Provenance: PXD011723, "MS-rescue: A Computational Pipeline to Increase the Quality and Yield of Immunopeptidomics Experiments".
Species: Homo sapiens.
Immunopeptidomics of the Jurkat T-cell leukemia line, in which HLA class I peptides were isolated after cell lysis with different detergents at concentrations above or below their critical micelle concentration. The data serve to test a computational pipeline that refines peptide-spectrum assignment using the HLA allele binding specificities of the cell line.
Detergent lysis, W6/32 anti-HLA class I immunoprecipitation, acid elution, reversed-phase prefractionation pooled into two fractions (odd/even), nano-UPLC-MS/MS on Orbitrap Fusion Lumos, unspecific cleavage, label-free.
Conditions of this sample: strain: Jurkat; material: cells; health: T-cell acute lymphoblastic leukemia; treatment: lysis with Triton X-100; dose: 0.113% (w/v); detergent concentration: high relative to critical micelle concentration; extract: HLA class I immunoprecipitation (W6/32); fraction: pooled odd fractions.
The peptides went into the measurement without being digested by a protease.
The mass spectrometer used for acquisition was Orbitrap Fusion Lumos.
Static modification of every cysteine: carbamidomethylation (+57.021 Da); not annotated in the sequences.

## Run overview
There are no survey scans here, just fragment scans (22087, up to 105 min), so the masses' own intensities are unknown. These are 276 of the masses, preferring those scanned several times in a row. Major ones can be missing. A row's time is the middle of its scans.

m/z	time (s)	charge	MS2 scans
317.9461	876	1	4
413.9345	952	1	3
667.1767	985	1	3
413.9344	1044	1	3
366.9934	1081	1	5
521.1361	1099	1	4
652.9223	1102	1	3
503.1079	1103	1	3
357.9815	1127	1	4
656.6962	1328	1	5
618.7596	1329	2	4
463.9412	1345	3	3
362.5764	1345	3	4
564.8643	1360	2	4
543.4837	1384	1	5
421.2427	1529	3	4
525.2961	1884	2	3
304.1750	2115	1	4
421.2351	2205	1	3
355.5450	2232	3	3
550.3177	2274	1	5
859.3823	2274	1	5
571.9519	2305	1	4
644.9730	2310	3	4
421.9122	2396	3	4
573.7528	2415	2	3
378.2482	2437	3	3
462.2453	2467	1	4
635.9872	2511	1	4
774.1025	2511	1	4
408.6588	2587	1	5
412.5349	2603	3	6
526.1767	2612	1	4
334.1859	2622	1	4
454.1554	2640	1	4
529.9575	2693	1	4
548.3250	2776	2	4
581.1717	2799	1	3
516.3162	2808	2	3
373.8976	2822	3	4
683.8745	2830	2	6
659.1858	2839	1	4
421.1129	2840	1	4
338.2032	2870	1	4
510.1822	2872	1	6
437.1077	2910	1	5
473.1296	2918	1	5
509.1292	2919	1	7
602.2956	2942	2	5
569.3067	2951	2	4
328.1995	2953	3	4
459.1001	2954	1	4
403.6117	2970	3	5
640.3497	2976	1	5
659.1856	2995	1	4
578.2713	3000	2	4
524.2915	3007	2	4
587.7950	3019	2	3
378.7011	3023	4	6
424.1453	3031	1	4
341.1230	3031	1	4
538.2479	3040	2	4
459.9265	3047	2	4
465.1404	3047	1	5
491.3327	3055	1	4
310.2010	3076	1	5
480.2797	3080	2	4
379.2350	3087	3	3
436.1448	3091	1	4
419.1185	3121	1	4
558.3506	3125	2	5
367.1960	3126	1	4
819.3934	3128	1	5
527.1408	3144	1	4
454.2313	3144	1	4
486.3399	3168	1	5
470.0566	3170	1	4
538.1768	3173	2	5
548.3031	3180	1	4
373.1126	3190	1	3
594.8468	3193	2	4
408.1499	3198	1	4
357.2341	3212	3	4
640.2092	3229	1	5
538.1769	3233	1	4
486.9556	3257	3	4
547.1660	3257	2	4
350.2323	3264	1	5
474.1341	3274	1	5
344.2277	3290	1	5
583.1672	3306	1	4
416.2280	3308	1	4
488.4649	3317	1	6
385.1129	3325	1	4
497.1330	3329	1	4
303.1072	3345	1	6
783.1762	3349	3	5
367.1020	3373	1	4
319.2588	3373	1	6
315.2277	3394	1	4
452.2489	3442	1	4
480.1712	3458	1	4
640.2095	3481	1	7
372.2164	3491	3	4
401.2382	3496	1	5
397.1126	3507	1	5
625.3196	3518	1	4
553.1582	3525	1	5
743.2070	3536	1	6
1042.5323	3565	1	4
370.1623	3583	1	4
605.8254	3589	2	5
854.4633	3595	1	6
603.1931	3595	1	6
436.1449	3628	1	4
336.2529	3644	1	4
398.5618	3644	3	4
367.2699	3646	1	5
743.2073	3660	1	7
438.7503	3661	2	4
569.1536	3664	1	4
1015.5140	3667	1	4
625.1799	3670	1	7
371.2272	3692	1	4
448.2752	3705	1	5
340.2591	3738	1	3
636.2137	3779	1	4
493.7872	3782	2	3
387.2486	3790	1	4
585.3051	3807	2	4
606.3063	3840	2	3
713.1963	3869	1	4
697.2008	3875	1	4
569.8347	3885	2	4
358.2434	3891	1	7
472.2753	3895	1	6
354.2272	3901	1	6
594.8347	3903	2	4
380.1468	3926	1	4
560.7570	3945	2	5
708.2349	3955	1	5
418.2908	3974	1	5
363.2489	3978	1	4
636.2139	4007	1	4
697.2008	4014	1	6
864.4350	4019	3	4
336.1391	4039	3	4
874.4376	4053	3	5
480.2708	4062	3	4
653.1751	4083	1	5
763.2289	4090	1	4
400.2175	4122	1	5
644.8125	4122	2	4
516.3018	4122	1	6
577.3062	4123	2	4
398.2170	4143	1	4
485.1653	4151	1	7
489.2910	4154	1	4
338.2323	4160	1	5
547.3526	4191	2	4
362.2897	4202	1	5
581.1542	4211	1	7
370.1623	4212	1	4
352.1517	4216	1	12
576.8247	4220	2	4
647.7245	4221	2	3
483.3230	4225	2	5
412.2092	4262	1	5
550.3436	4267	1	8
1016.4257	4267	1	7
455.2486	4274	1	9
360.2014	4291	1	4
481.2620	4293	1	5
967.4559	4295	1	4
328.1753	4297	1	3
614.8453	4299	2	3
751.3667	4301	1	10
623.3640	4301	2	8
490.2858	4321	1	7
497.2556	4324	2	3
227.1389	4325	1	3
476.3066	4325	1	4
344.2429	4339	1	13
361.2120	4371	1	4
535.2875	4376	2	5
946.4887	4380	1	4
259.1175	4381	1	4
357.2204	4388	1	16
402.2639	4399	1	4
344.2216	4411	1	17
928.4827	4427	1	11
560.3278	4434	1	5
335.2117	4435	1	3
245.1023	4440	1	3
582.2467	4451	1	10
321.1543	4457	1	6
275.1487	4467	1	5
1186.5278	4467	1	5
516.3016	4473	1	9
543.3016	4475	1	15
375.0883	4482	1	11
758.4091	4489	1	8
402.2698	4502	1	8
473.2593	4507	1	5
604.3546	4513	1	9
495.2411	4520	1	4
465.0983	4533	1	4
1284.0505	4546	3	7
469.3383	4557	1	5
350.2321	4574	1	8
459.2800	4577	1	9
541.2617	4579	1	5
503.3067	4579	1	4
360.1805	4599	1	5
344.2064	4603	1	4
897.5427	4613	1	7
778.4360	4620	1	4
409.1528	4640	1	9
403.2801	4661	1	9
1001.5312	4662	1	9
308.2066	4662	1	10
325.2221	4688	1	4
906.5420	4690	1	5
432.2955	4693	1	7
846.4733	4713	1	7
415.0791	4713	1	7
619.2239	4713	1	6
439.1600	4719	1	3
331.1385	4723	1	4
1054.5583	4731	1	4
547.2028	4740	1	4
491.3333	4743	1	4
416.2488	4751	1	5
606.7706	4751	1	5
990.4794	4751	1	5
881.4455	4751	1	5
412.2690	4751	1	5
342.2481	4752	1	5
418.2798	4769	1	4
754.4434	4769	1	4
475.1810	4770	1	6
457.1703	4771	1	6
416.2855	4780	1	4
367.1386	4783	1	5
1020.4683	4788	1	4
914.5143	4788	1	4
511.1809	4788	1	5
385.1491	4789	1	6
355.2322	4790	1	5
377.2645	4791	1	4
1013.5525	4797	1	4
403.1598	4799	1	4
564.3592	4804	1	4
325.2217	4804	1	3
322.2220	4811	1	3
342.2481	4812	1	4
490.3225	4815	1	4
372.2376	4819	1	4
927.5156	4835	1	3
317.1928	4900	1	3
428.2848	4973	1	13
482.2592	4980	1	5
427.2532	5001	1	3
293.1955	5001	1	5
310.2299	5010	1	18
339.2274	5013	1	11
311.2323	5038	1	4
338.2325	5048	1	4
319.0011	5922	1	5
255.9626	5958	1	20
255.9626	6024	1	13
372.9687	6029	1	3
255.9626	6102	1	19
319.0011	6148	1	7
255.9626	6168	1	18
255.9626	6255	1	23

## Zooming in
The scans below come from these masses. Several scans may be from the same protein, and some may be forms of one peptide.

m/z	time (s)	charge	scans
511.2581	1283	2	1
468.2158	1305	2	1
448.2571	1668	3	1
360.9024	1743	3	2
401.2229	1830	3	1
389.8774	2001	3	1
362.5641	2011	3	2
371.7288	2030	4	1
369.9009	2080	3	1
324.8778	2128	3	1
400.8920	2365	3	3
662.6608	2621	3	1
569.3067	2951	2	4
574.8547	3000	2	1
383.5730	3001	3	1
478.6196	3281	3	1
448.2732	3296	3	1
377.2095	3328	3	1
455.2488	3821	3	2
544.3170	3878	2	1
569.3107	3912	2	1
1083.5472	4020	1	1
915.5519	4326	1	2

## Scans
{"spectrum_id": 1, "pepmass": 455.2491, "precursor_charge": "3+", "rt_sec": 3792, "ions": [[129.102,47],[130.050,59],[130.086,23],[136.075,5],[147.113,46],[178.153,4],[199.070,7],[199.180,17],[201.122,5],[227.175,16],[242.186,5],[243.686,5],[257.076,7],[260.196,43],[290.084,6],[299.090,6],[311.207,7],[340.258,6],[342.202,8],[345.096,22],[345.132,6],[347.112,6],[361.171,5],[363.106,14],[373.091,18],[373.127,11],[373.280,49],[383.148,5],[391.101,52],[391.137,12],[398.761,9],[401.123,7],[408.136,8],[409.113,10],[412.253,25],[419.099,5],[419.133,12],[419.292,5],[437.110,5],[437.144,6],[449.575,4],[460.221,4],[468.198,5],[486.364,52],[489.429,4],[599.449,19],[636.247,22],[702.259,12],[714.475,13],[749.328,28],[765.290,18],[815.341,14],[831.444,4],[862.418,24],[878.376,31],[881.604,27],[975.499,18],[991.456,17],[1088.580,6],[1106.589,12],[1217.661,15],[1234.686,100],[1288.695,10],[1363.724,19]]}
Interpretation: EVEDLYELLKL (prob. 0.95)
Source protein: Diphthine--ammonia ligase (DPH6, Q7L8W6)
Identified fragments: Imm-Y = 136.075 | a2 = 201.122 | y2-H2O = 242.186 | y4 2+ = 243.686 | y2 = 260.196 | y3 = 373.280 | precursor-NH3 3+ = 449.575 | y4 = 486.364 | b6 = 749.328 | b7 = 878.376 | b8 = 991.456 | y10-NH3 = 1217.661 | y10 = 1234.686 | precursor = 1363.724

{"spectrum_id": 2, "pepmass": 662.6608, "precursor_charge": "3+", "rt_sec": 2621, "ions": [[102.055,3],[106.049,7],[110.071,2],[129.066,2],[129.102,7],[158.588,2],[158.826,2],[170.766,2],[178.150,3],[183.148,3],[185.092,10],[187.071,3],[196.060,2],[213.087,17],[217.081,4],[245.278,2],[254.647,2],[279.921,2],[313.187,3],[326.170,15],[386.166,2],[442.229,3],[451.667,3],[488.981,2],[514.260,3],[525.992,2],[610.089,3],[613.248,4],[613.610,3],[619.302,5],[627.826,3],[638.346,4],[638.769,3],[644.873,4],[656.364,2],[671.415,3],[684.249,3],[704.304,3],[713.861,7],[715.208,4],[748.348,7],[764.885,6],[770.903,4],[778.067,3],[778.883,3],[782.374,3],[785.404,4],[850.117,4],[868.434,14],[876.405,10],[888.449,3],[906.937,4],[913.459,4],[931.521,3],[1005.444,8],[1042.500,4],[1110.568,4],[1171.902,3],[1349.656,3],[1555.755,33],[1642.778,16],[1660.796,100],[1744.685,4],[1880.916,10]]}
Interpretation: no confident match

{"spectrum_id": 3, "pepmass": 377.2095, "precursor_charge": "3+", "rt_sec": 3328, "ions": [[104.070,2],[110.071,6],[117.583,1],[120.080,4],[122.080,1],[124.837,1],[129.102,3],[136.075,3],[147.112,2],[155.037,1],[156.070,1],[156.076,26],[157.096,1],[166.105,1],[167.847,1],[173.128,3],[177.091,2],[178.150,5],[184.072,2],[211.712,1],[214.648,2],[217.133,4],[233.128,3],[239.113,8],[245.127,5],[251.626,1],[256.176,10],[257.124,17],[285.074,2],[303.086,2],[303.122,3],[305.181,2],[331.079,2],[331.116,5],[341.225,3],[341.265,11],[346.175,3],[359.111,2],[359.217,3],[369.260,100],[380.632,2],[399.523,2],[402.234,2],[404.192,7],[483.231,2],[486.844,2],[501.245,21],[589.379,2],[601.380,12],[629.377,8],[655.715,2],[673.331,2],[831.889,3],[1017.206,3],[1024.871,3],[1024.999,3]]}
Interpretation: RVLPYPFTH (prob. 0.99)
Source protein: U3 small nucleolar RNA-associated protein 14 homolog A (UTP14A, Q9BVJ6)
Identified fragments: Imm-H = 110.071 | b2-NH3 2+ = 120.080 | Imm-Y = 136.075 | y1 = 156.076 | int. PF-CO = 217.133 | y2-H2O = 239.113 | int. PF = 245.127 | b2 = 256.176 | y2 = 257.124 | a3 = 341.265 | int. PFT = 346.175 | b3 = 369.260 | y3 = 404.192 | y4-H2O = 483.231 | y4 = 501.245 | a5 = 601.380 | b5 = 629.377

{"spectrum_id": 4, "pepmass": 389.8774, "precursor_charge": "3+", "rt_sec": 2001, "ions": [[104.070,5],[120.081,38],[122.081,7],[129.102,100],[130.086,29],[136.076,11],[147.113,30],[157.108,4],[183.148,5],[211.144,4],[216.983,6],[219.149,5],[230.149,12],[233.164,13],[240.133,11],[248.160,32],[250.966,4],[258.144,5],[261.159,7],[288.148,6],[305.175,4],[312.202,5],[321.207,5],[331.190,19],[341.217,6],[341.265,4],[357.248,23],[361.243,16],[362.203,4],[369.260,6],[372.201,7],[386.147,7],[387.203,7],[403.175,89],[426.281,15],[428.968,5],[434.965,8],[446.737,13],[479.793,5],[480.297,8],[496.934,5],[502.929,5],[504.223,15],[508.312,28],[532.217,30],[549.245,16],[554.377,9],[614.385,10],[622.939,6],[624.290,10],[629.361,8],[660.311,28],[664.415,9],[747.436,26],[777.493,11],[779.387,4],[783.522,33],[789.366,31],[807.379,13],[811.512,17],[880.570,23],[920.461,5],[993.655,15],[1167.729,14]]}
Interpretation: RMDEKFLTK (prob. 0.99)
Source protein: Centrosome-associated protein 350 (CEP350, Q5VT06)
Identified fragments: Imm-F = 120.081 | y1-H2O = 129.102 | y1-NH3 = 130.086 | y1 = 147.113 | y2-H2O = 230.149 | int. FL-CO = 233.164 | int. EK-H2O = 240.133 | y2 = 248.160 | int. EK = 258.144 | int. FL = 261.159 | b2 = 288.148 | y3 = 361.243 | b3-NH3 = 386.147 | b3 = 403.175 | a4 = 504.223 | y4 = 508.312 | b4 = 532.217 | b5 = 660.311 | y6-H2O = 747.436 | a6 = 779.387 | b6-H2O = 789.366 | b6 = 807.379 | b7 = 920.461

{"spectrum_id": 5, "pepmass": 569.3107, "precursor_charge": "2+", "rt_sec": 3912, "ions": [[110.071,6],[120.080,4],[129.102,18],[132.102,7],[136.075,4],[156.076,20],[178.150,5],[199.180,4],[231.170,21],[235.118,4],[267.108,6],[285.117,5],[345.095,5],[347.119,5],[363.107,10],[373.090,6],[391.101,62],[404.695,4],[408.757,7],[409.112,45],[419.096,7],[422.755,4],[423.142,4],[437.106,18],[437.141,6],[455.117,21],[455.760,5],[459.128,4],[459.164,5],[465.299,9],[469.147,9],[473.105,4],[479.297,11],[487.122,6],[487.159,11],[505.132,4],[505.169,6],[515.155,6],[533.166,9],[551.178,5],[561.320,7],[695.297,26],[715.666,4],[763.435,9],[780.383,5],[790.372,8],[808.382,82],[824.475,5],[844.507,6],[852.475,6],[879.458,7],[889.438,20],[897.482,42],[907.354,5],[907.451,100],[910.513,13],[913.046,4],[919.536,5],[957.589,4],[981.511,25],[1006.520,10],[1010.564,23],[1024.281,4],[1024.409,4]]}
Interpretation: HPETTELVVL (prob. 0.99)
Source protein: Guanine nucleotide-binding protein-like 1 (GNL1, P36915)
Identified fragments: Imm-H = 110.071 | y1 = 132.102 | y2 = 231.170 | b2 = 235.118 | b7 2+ = 404.695 | b6 = 695.297 | a7 = 780.383 | b7-H2O = 790.372 | b7 = 808.382 | a8 = 879.458 | b8-H2O = 889.438 | b8 = 907.451 | b9 = 1006.520

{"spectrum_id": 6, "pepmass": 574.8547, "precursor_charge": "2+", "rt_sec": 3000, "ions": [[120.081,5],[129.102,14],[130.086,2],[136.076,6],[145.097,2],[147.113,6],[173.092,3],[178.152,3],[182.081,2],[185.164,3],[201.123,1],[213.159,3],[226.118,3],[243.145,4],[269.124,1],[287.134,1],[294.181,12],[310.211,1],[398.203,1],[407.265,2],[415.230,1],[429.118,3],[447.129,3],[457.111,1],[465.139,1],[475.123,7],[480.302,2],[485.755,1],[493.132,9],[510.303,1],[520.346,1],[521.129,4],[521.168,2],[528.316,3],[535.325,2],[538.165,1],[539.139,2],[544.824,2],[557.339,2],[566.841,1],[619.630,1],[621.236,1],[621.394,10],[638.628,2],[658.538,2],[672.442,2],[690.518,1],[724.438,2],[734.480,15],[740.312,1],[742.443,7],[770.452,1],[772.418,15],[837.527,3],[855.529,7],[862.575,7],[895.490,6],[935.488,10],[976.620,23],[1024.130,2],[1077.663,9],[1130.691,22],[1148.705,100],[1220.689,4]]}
Interpretation: ATNKITIIFK (prob. 0.99)
Source protein: Repulsive guidance molecule B (RGMB, Q6NW40)
Identified fragments: Imm-F = 120.081 | y1-H2O = 129.102 | y1-NH3 = 130.086 | a2 = 145.097 | y1 = 147.113 | b2 = 173.092 | b3-H2O = 269.124 | b3 = 287.134 | y2 = 294.181 | b4-NH3 = 398.203 | y3 = 407.265 | b4 = 415.230 | y8-NH3 2+ = 480.302 | b5-H2O = 510.303 | y4 = 520.346 | b5 = 528.316 | y5 = 621.394 | b7-H2O = 724.438 | y6 = 734.480 | b7 = 742.443 | b8-H2O = 837.527 | b8 = 855.529 | y7 = 862.575 | y8 = 976.620 | y9 = 1077.663 | precursor = 1148.705

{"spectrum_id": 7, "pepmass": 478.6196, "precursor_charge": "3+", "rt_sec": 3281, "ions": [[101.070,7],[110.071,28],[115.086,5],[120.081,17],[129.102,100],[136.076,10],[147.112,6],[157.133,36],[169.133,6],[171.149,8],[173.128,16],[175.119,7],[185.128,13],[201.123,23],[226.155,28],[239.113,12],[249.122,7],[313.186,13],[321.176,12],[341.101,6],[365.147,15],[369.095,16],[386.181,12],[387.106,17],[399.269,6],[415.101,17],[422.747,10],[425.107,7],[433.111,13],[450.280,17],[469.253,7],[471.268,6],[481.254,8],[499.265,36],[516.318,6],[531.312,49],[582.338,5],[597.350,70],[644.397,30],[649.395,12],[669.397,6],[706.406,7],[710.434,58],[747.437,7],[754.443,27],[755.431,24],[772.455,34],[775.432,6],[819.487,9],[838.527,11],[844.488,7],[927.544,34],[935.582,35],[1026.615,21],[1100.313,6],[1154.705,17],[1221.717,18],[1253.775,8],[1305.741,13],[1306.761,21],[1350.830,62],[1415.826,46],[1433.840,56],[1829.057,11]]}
Interpretation: HTFLPKIFFRK (prob. 0.99)
Source protein: 2',3'-cyclic-nucleotide 3'-phosphodiesterase (CNP, P09543)
Identified fragments: Imm-H = 110.071 | Imm-F = 120.081 | y1-H2O = 129.102 | y1 = 147.112 | b2 = 239.113 | b3 = 386.181 | y3 = 450.280 | a4 = 471.268 | b4-H2O = 481.254 | b4 = 499.265 | y8-NH3 2+ = 516.318 | y4 = 597.350 | b6-H2O = 706.406 | y5 = 710.434 | b7-H2O = 819.487 | y6 = 838.527 | y7 = 935.582 | precursor = 1433.840

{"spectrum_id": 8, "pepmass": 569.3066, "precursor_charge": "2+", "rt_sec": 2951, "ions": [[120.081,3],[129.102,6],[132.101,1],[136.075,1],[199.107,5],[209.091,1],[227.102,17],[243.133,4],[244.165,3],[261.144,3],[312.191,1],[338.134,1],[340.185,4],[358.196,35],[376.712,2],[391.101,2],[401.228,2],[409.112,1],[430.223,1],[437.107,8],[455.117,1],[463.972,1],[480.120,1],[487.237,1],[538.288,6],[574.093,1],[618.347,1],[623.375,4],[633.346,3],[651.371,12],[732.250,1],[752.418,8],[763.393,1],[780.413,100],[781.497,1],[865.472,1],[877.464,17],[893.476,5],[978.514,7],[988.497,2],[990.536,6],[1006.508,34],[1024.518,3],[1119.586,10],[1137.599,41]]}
Interpretation: FPRHIEPEL (prob. 0.99)
Source protein: Vacuolar fusion protein CCZ1 homolog (CCZ1, P86791)
Identified fragments: Imm-F = 120.081 | y1 = 132.101 | int. EP-CO = 199.107 | int. EP-H2O = 209.091 | int. EP = 227.102 | y2-H2O = 243.133 | y2 = 261.144 | y3-H2O = 340.185 | y3 = 358.196 | b3 = 401.228 | y4 = 487.237 | b4 = 538.288 | a5 = 623.375 | int. PRHIE = 633.346 | b5 = 651.371 | a6 = 752.418 | b6-NH3 = 763.393 | b6 = 780.413 | b7 = 877.464 | y7 = 893.476 | a8 = 978.514 | b8-H2O = 988.497 | y8 = 990.536 | b8 = 1006.508 | precursor = 1137.599

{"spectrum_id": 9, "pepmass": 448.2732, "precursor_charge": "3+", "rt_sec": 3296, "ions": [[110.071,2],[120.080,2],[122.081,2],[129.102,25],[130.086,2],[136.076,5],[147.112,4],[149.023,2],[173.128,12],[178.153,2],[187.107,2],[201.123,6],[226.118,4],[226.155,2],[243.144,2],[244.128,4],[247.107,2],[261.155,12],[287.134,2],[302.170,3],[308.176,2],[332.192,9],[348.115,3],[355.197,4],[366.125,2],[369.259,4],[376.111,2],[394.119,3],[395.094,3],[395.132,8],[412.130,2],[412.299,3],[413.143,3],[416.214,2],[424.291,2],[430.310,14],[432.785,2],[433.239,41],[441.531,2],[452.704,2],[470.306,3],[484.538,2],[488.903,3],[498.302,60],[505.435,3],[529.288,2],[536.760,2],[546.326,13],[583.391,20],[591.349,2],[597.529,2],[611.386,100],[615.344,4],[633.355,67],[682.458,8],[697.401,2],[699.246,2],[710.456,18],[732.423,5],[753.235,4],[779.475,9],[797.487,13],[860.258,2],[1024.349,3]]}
Interpretation: RVLELVSITANK (prob. 0.99)
Source protein: Serine hydroxymethyltransferase, mitochondrial (SHMT2, P34897)
Identified fragments: b2-NH3 2+ = 120.080 | y1-H2O = 129.102 | y1-NH3 = 130.086 | y1 = 147.112 | int. SI-CO = 173.128 | int. VS = 187.107 | int. SI = 201.123 | y2-H2O = 243.144 | y2-NH3 = 244.128 | y2 = 261.155 | int. TAN = 287.134 | int. SIT = 302.170 | y6-H2O 2+ = 308.176 | y3 = 332.192 | b3 = 369.259 | y4-NH3 = 416.214 | y4 = 433.239 | a4 = 470.306 | b4 = 498.302 | y5 = 546.326 | a5 = 583.391 | b5 = 611.386 | y6-H2O = 615.344 | y6 = 633.355 | a6 = 682.458 | b6 = 710.456 | y7 = 732.423 | b7-H2O = 779.475 | b7 = 797.487

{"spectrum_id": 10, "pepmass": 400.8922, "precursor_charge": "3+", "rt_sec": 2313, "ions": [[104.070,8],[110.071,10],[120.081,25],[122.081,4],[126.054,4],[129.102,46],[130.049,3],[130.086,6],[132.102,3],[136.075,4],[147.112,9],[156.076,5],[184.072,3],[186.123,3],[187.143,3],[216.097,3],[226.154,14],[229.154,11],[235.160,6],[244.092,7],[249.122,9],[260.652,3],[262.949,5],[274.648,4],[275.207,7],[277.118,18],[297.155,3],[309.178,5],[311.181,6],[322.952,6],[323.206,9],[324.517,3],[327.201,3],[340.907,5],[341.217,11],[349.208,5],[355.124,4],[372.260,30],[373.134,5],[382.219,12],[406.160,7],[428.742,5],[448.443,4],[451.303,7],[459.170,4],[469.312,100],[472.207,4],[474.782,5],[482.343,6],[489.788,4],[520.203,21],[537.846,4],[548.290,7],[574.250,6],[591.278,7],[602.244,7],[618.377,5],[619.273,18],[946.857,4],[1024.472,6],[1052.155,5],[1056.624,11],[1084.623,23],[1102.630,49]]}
Interpretation: FEENVLPPKK (prob. 0.99)
Source protein: Golgi-associated plant pathogenesis-related protein 1 (GLIPR2, Q9H4G4)
Identified fragments: Imm-F = 120.081 | y1-H2O = 129.102 | y1-NH3 = 130.086 | y1 = 147.112 | int. EN-CO = 216.097 | int. PK = 226.154 | y4 2+ = 235.160 | int. EN = 244.092 | a2 = 249.122 | y2 = 275.207 | b2 = 277.118 | int. PPK = 323.206 | int. NVL = 327.201 | int. EEN-H2O = 355.124 | y3 = 372.260 | int. EEN = 373.134 | b3 = 406.160 | y4-H2O = 451.303 | y4 = 469.312 | b4 = 520.203 | a5 = 591.278 | b5-NH3 = 602.244 | b5 = 619.273

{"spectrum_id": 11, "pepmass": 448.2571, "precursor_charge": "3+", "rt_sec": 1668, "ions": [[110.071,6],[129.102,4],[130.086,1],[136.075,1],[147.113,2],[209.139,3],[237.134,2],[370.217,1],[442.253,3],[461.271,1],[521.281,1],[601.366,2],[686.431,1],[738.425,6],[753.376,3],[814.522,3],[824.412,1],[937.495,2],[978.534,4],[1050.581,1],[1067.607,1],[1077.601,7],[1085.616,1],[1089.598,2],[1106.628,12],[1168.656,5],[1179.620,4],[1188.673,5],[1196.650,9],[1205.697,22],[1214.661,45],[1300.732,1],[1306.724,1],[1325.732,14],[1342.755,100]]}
Interpretation: HVYERRLIEK (prob. 0.99)
Source protein: Pre-mRNA-processing factor 19 (PRPF19, Q9UMS4)
Identified fragments: Imm-H = 110.071 | y1-H2O = 129.102 | y1-NH3 = 130.086 | Imm-Y = 136.075 | y1 = 147.113 | a2 = 209.139 | b2 = 237.134 | precursor-H2O 3+ = 442.253 | y6 = 814.522 | b6-NH3 = 824.412 | b7-NH3 = 937.495 | b8-NH3 = 1050.581 | b8 = 1067.607 | y8-NH3 = 1089.598 | y8 = 1106.628 | a9 = 1168.656 | b9-NH3 = 1179.620 | y9-NH3 = 1188.673 | b9 = 1196.650 | y9 = 1205.697 | precursor = 1342.755

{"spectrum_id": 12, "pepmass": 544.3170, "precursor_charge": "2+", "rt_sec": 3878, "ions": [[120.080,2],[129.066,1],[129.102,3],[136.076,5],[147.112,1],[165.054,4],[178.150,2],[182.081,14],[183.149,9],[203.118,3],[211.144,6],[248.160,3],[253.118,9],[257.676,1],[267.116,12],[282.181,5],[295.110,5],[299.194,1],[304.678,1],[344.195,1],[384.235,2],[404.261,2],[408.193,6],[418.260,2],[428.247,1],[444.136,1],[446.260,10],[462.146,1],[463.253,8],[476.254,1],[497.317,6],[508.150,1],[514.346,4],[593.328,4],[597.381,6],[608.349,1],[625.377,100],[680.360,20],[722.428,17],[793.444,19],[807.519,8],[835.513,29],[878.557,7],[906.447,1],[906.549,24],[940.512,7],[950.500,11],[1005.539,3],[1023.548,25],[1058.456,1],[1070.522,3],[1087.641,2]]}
Interpretation: RLNLQPLAY (prob. 0.99)
Source protein: Diphthine--ammonia ligase (DPH6, Q7L8W6)
Identified fragments: Imm-Y = 136.076 | y1 = 182.081 | int. PL-CO = 183.149 | int. PL = 211.144 | y2 = 253.118 | int. PLA = 282.181 | b5-NH3 2+ = 304.678 | b3 = 384.235 | b7 2+ = 418.260 | y4 = 463.253 | b4 = 497.317 | a5 = 597.381 | b5-NH3 = 608.349 | b5 = 625.377 | b6 = 722.428 | a7 = 807.519 | b7 = 835.513 | a8 = 878.557 | b8 = 906.549
Further peaks fit a co-eluting peptide: M[+15.9949]FLSFPTTK, charge 2, m/z 544.28; its peaks: y1 = 147.112 | y2 = 248.160 | b2 = 295.110 | b3 = 408.193 | y4 = 446.260 | y5 = 593.328 | y6 = 680.360 | y7 = 793.444 | y8 = 940.512

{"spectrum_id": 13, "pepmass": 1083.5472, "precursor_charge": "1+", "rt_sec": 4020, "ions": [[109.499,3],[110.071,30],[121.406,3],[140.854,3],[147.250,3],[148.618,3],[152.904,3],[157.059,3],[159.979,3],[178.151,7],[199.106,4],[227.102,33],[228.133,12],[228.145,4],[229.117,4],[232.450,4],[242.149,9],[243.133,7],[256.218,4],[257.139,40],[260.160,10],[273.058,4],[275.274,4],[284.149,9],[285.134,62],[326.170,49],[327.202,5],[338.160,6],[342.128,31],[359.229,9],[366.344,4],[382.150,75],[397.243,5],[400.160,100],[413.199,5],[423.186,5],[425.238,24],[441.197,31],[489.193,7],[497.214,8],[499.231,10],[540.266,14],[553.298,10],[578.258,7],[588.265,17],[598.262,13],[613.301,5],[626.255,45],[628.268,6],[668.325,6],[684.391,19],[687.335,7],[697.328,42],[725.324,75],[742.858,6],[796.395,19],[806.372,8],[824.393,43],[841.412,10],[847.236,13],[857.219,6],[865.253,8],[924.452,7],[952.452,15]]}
Interpretation: HFDPEVVQI (prob. 0.99)
Source protein: MAP3K12-binding inhibitory protein 1 (MBIP, Q9NS73)
Identified fragments: Imm-H = 110.071 | int. PE-CO = 199.106 | int. PE = 227.102 | int. VQ = 228.133 | int. EV = 229.117 | y2-H2O = 242.149 | a2 = 257.139 | y2 = 260.160 | b2 = 285.134 | int. PEV = 326.170 | int. VVQ = 327.202 | int. DPE = 342.128 | y3 = 359.229 | b3 = 400.160 | int. PEVV = 425.238 | int. DPEV = 441.197 | b4 = 497.214 | int. PEVVQ = 553.298 | a5 = 598.262 | b5 = 626.255 | y6 = 684.391 | a6 = 697.328 | b6 = 725.324 | a7 = 796.395 | b7 = 824.393 | a8 = 924.452 | b8 = 952.452

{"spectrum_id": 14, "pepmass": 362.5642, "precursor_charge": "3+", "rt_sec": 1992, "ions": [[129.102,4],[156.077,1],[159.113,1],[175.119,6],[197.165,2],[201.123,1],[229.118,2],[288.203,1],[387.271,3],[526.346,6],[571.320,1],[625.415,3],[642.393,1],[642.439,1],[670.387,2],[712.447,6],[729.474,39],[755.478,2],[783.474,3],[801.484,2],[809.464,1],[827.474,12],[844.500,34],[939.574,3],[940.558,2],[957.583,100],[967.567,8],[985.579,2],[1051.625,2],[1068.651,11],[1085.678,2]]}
Interpretation: unassigned

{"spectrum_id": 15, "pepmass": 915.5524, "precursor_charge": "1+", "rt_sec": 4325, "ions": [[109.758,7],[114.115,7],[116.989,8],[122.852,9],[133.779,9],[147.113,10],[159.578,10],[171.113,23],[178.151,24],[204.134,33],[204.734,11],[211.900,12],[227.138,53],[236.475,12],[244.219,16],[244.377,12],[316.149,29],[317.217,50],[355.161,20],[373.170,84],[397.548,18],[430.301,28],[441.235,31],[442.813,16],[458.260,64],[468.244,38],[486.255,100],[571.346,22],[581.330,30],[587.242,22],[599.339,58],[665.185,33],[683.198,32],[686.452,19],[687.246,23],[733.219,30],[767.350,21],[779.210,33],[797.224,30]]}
Interpretation: GLSDIILGK (prob. 0.99)
Source protein: Epidermal growth factor receptor substrate 15-like 1 (EPS15L1, Q9UBC2)
Identified fragments: y1 = 147.113 | b2 = 171.113 | y2 = 204.134 | int. LSD = 316.149 | y3 = 317.217 | b4-H2O = 355.161 | b4 = 373.170 | y4 = 430.301 | a5 = 458.260 | b5-H2O = 468.244 | b5 = 486.255 | a6 = 571.346 | b6-H2O = 581.330 | b6 = 599.339

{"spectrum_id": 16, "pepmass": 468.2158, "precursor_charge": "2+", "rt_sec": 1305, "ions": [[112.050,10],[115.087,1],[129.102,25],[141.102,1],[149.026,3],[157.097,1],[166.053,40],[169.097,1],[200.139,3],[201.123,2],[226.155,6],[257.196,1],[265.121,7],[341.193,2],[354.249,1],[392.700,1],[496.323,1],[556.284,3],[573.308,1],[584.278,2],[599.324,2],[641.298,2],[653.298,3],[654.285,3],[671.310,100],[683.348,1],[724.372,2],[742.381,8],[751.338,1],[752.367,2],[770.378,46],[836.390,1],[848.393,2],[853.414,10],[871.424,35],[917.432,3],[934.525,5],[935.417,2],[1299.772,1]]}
Interpretation: SPRQSDVM[+15.9949] (prob. 0.99)
Source protein: NADH dehydrogenase [ubiquinone] iron-sulfur protein 7, mitochondrial (NDUFS7, O75251)
Identified fragments: a2 = 157.097 | y1 = 166.053 | y2-CH4SO = 201.123 | y2 = 265.121 | b3 = 341.193 | b5 = 556.284 | int. PRQSD = 584.278 | b6-H2O = 653.298 | b6-NH3 = 654.285 | b6 = 671.310 | int. PRQSDV = 683.348 | a7 = 742.381 | y6 = 751.338 | b7-H2O = 752.367 | b7 = 770.378 | y7 = 848.393 | precursor = 935.417

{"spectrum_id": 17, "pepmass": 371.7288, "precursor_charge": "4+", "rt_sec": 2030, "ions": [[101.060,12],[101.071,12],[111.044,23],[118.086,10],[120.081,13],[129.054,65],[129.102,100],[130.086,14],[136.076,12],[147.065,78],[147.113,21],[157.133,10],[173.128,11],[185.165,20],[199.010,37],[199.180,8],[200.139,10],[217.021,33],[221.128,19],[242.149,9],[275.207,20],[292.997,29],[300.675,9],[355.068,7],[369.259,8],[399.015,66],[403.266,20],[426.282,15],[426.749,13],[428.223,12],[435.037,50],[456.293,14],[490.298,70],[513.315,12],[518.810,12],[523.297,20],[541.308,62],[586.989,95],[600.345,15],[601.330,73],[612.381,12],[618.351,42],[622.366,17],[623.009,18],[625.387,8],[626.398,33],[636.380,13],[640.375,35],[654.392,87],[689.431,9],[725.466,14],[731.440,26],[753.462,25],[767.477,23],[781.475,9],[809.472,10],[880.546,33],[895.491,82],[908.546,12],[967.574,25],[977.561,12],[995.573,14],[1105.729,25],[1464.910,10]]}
Interpretation: VIRSPSLLQSGAKK (prob. 0.99)
Source protein: Myb-binding protein 1A (MYBBP1A, Q9BQG0)
Identified fragments: Imm-Q = 101.071 | y1-H2O = 129.102 | y1-NH3 = 130.086 | y1 = 147.113 | a2 = 185.165 | y2 = 275.207 | y6-H2O 2+ = 300.675 | b3 = 369.259 | y4 = 403.266 | int. RSPS = 428.223 | b4 = 456.293 | y5 = 490.298 | y6-H2O = 600.345 | y6-NH3 = 601.330 | a6 = 612.381 | y6 = 618.351 | b6-H2O = 622.366 | y12 2+ = 636.380 | b6 = 640.375 | a7 = 725.466 | y7 = 731.440 | b7 = 753.462

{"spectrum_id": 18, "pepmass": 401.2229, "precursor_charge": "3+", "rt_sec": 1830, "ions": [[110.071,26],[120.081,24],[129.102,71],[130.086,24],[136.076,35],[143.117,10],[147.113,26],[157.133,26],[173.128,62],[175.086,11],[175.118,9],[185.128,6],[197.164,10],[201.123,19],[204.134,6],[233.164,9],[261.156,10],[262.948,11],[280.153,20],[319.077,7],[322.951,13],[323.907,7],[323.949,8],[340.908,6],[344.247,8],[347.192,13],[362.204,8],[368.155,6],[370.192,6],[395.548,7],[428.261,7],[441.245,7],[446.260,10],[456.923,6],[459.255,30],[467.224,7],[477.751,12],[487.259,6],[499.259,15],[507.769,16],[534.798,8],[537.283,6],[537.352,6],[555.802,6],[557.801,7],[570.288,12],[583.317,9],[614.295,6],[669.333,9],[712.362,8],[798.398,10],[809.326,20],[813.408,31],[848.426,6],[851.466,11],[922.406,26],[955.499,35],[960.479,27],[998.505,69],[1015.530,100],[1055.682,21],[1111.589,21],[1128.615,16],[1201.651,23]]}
Interpretation: KLFTEHVAEK (prob. 0.99)
Source protein: CDK2-associated and cullin domain-containing protein 1 (CACUL1, Q86Y37)
Identified fragments: Imm-H = 110.071 | Imm-F = 120.081 | y1-H2O = 129.102 | y1-NH3 = 130.086 | y1 = 147.113 | y3 = 347.192 | b6-NH3 2+ = 370.192 | precursor-NH3 3+ = 395.548 | y4 = 446.260 | y9 2+ = 537.283 | y5 = 583.317 | y6 = 712.362 | y7 = 813.408 | y8 = 960.479 | precursor = 1201.651

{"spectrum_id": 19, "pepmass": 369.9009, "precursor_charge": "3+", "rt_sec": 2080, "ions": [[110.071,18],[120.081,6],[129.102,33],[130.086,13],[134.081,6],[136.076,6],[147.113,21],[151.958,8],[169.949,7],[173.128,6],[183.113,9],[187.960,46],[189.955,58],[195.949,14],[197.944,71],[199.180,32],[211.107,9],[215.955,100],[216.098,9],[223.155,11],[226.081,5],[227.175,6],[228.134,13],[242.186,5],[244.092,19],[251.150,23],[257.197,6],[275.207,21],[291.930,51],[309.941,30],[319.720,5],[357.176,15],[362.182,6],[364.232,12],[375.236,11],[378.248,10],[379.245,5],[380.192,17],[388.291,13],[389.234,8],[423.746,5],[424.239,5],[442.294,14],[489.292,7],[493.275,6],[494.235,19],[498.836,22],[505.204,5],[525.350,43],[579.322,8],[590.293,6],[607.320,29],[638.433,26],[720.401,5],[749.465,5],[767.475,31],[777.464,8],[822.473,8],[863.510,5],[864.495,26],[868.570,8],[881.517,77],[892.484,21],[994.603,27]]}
Interpretation: ILNEIHIKK (prob. 0.99)
Source protein: Alpha-1,3-mannosyl-glycoprotein 4-beta-N-acetylglucosaminyltransferase A (MGAT4A, Q9UM21)
Identified fragments: Imm-H = 110.071 | y1-H2O = 129.102 | y1-NH3 = 130.086 | y1 = 147.113 | a2 = 199.180 | b2 = 227.175 | y2-H2O = 257.197 | y2 = 275.207 | y5 2+ = 319.720 | int. LNE = 357.176 | int. EIH-H2O = 362.182 | int. IHI = 364.232 | y6-H2O 2+ = 375.236 | int. HIK = 379.245 | int. EIH = 380.192 | y3 = 388.291 | y8-NH3 2+ = 489.292 | int. EIHI = 493.275 | int. NEIH = 494.235 | y4 = 525.350 | y5 = 638.433 | b6 = 720.401 | y6-H2O = 749.465 | y6 = 767.475 | y7-H2O = 863.510 | y7-NH3 = 864.495 | y7 = 881.517 | y8 = 994.603

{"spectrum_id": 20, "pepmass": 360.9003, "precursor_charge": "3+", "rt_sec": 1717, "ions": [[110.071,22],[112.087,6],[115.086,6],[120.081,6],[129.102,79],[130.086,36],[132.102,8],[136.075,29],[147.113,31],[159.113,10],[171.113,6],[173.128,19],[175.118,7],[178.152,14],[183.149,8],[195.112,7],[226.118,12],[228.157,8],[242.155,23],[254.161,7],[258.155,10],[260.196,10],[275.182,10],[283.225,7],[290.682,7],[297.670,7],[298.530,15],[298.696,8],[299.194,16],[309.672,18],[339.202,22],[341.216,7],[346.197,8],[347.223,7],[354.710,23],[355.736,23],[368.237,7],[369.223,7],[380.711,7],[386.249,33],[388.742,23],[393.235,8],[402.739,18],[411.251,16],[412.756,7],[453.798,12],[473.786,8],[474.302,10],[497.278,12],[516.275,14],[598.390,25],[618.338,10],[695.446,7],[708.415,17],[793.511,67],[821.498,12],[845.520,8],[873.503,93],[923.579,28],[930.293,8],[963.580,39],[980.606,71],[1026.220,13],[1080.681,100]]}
Interpretation: RTKPPQLLK (prob. 0.99)
Source protein: Midasin (MDN1, Q9NU22)
Identified fragments: Imm-R-NH3 = 112.087 | y1-H2O = 129.102 | y1-NH3 = 130.086 | y1 = 147.113 | b4 2+ = 242.155 | b2 = 258.155 | y2 = 260.196 | y7 3+ = 275.182 | b5 2+ = 290.682 | int. PQL = 339.202 | b6-NH3 2+ = 346.197 | b6 2+ = 354.710 | b3-H2O = 368.237 | b3-NH3 = 369.223 | b3 = 386.249 | b7-NH3 2+ = 402.739 | b7 2+ = 411.251 | y5 = 598.390 | y6 = 695.446 | b6 = 708.415 | b7 = 821.498 | precursor = 1080.681

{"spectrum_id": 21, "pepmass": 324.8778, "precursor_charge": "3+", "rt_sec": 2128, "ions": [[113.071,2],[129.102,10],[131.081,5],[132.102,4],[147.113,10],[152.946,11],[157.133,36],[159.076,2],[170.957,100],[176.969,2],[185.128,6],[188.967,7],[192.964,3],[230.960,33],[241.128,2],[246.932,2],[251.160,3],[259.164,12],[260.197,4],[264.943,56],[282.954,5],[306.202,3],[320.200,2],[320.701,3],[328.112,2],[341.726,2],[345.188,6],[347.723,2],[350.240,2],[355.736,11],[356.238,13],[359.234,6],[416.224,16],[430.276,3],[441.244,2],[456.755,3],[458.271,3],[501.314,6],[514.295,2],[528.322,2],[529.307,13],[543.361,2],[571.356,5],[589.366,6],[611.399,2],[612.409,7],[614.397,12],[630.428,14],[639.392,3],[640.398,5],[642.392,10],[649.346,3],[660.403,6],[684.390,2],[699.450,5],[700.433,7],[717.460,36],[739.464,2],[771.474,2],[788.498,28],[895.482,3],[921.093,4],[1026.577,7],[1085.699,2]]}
Interpretation: ALASTRILK (prob. 0.99)
Source protein: Golgi-associated plant pathogenesis-related protein 1 (GLIPR2, Q9H4G4)
Identified fragments: y1-H2O = 129.102 | y1 = 147.113 | a2 = 157.133 | b2 = 185.128 | y2 = 260.197 | int. STR = 345.188 | y6 2+ = 359.234 | int. ASTR = 416.224 | int. STRI = 458.271 | y5 = 630.428 | y6-H2O = 699.450 | y6-NH3 = 700.433 | y6 = 717.460 | y7-NH3 = 771.474 | y7 = 788.498

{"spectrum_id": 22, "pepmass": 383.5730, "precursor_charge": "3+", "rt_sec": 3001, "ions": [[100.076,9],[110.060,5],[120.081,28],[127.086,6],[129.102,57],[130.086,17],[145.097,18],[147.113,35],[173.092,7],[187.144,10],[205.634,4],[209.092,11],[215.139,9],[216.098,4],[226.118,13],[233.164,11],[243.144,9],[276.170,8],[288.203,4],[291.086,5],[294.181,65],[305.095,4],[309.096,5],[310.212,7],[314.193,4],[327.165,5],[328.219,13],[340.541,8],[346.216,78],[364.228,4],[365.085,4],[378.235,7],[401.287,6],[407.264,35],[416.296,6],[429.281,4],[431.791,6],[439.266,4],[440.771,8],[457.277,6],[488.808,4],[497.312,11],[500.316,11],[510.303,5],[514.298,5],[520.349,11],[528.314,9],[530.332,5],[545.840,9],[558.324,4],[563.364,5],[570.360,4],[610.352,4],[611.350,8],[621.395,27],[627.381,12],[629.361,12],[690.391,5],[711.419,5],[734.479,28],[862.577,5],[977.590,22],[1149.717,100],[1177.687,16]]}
The same neutral mass as scan 6, in a different charge state and at about the same time. Recurring here: that scan's b5, y1, y2, y3, y4, y5, y6 and y7.
Interpretation: ATNKITIIFK (prob. 0.99)
Source protein: Repulsive guidance molecule B (RGMB, Q6NW40)
Identified fragments: Imm-F = 120.081 | y1-H2O = 129.102 | y1-NH3 = 130.086 | a2 = 145.097 | y1 = 147.113 | b2 = 173.092 | y2-H2O = 276.170 | y2 = 294.181 | y3 = 407.264 | y7 2+ = 431.791 | int. TNKI = 457.277 | y8 2+ = 488.808 | a5 = 500.316 | b5-H2O = 510.303 | y4 = 520.349 | b5 = 528.314 | y9-H2O 2+ = 530.332 | b6-H2O = 611.350 | y5 = 621.395 | b6 = 629.361 | y6 = 734.479 | y7 = 862.577

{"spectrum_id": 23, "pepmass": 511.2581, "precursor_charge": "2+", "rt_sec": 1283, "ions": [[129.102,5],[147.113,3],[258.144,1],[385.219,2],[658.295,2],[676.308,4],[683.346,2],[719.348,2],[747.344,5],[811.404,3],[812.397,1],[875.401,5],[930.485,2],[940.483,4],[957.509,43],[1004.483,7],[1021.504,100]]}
Interpretation: RLDGSM[+15.9949]AQK (prob. 0.90)
Source protein: Helicase-like transcription factor (HLTF, Q14527)
Identified fragments: y1-H2O = 129.102 | y1 = 147.113 | y2-NH3 = 258.144 | b3 = 385.219 | b6-H2O = 658.295 | b6 = 676.308 | b7-CH4SO = 683.346 | a7 = 719.348 | b7 = 747.344 | b8-CH4SO = 811.404 | b8 = 875.401 | precursor = 1021.504

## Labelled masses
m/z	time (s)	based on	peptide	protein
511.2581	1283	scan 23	RLDGSM[+15.9949]AQK	HLTF
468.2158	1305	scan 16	SPRQSDVM[+15.9949]	NDUFS7
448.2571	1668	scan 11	HVYERRLIEK	PRPF19
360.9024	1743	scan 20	RTKPPQLLK	MDN1
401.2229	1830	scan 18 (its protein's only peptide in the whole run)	KLFTEHVAEK	CACUL1 (rests on one peptide)
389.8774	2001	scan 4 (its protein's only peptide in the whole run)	RMDEKFLTK	CEP350 (rests on one peptide)
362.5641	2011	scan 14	unknown	-
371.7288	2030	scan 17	VIRSPSLLQSGAKK	MYBBP1A
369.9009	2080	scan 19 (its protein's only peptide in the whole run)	ILNEIHIKK	MGAT4A (rests on one peptide)
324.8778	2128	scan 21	ALASTRILK	GLIPR2
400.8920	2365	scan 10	FEENVLPPKK	GLIPR2
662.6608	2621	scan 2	unknown	-
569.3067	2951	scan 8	FPRHIEPEL	CCZ1
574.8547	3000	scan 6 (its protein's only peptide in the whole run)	ATNKITIIFK	RGMB (rests on one peptide)
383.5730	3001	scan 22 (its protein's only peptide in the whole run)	ATNKITIIFK	RGMB (rests on one peptide)
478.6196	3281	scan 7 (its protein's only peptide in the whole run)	HTFLPKIFFRK	CNP (rests on one peptide)
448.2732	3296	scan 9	RVLELVSITANK	SHMT2
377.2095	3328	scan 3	RVLPYPFTH	UTP14A
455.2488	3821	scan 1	EVEDLYELLKL	DPH6
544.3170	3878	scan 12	RLNLQPLAY	DPH6
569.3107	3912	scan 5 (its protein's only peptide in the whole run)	HPETTELVVL	GNL1 (rests on one peptide)
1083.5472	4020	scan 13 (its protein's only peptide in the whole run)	HFDPEVVQI	MBIP (rests on one peptide)
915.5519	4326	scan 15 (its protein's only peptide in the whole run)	GLSDIILGK	EPS15L1 (rests on one peptide)

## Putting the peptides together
- Scans 1 and 12: 2 peptides of Diphthine--ammonia ligase (DPH6, Q7L8W6). These scans cover residues 92-102 and 132-140 of its 267 residues.
- Scans 10 and 21: 2 peptides of Golgi-associated plant pathogenesis-related protein 1 (GLIPR2, Q9H4G4). These scans cover residues 45-53 and 145-154 of its 154 residues.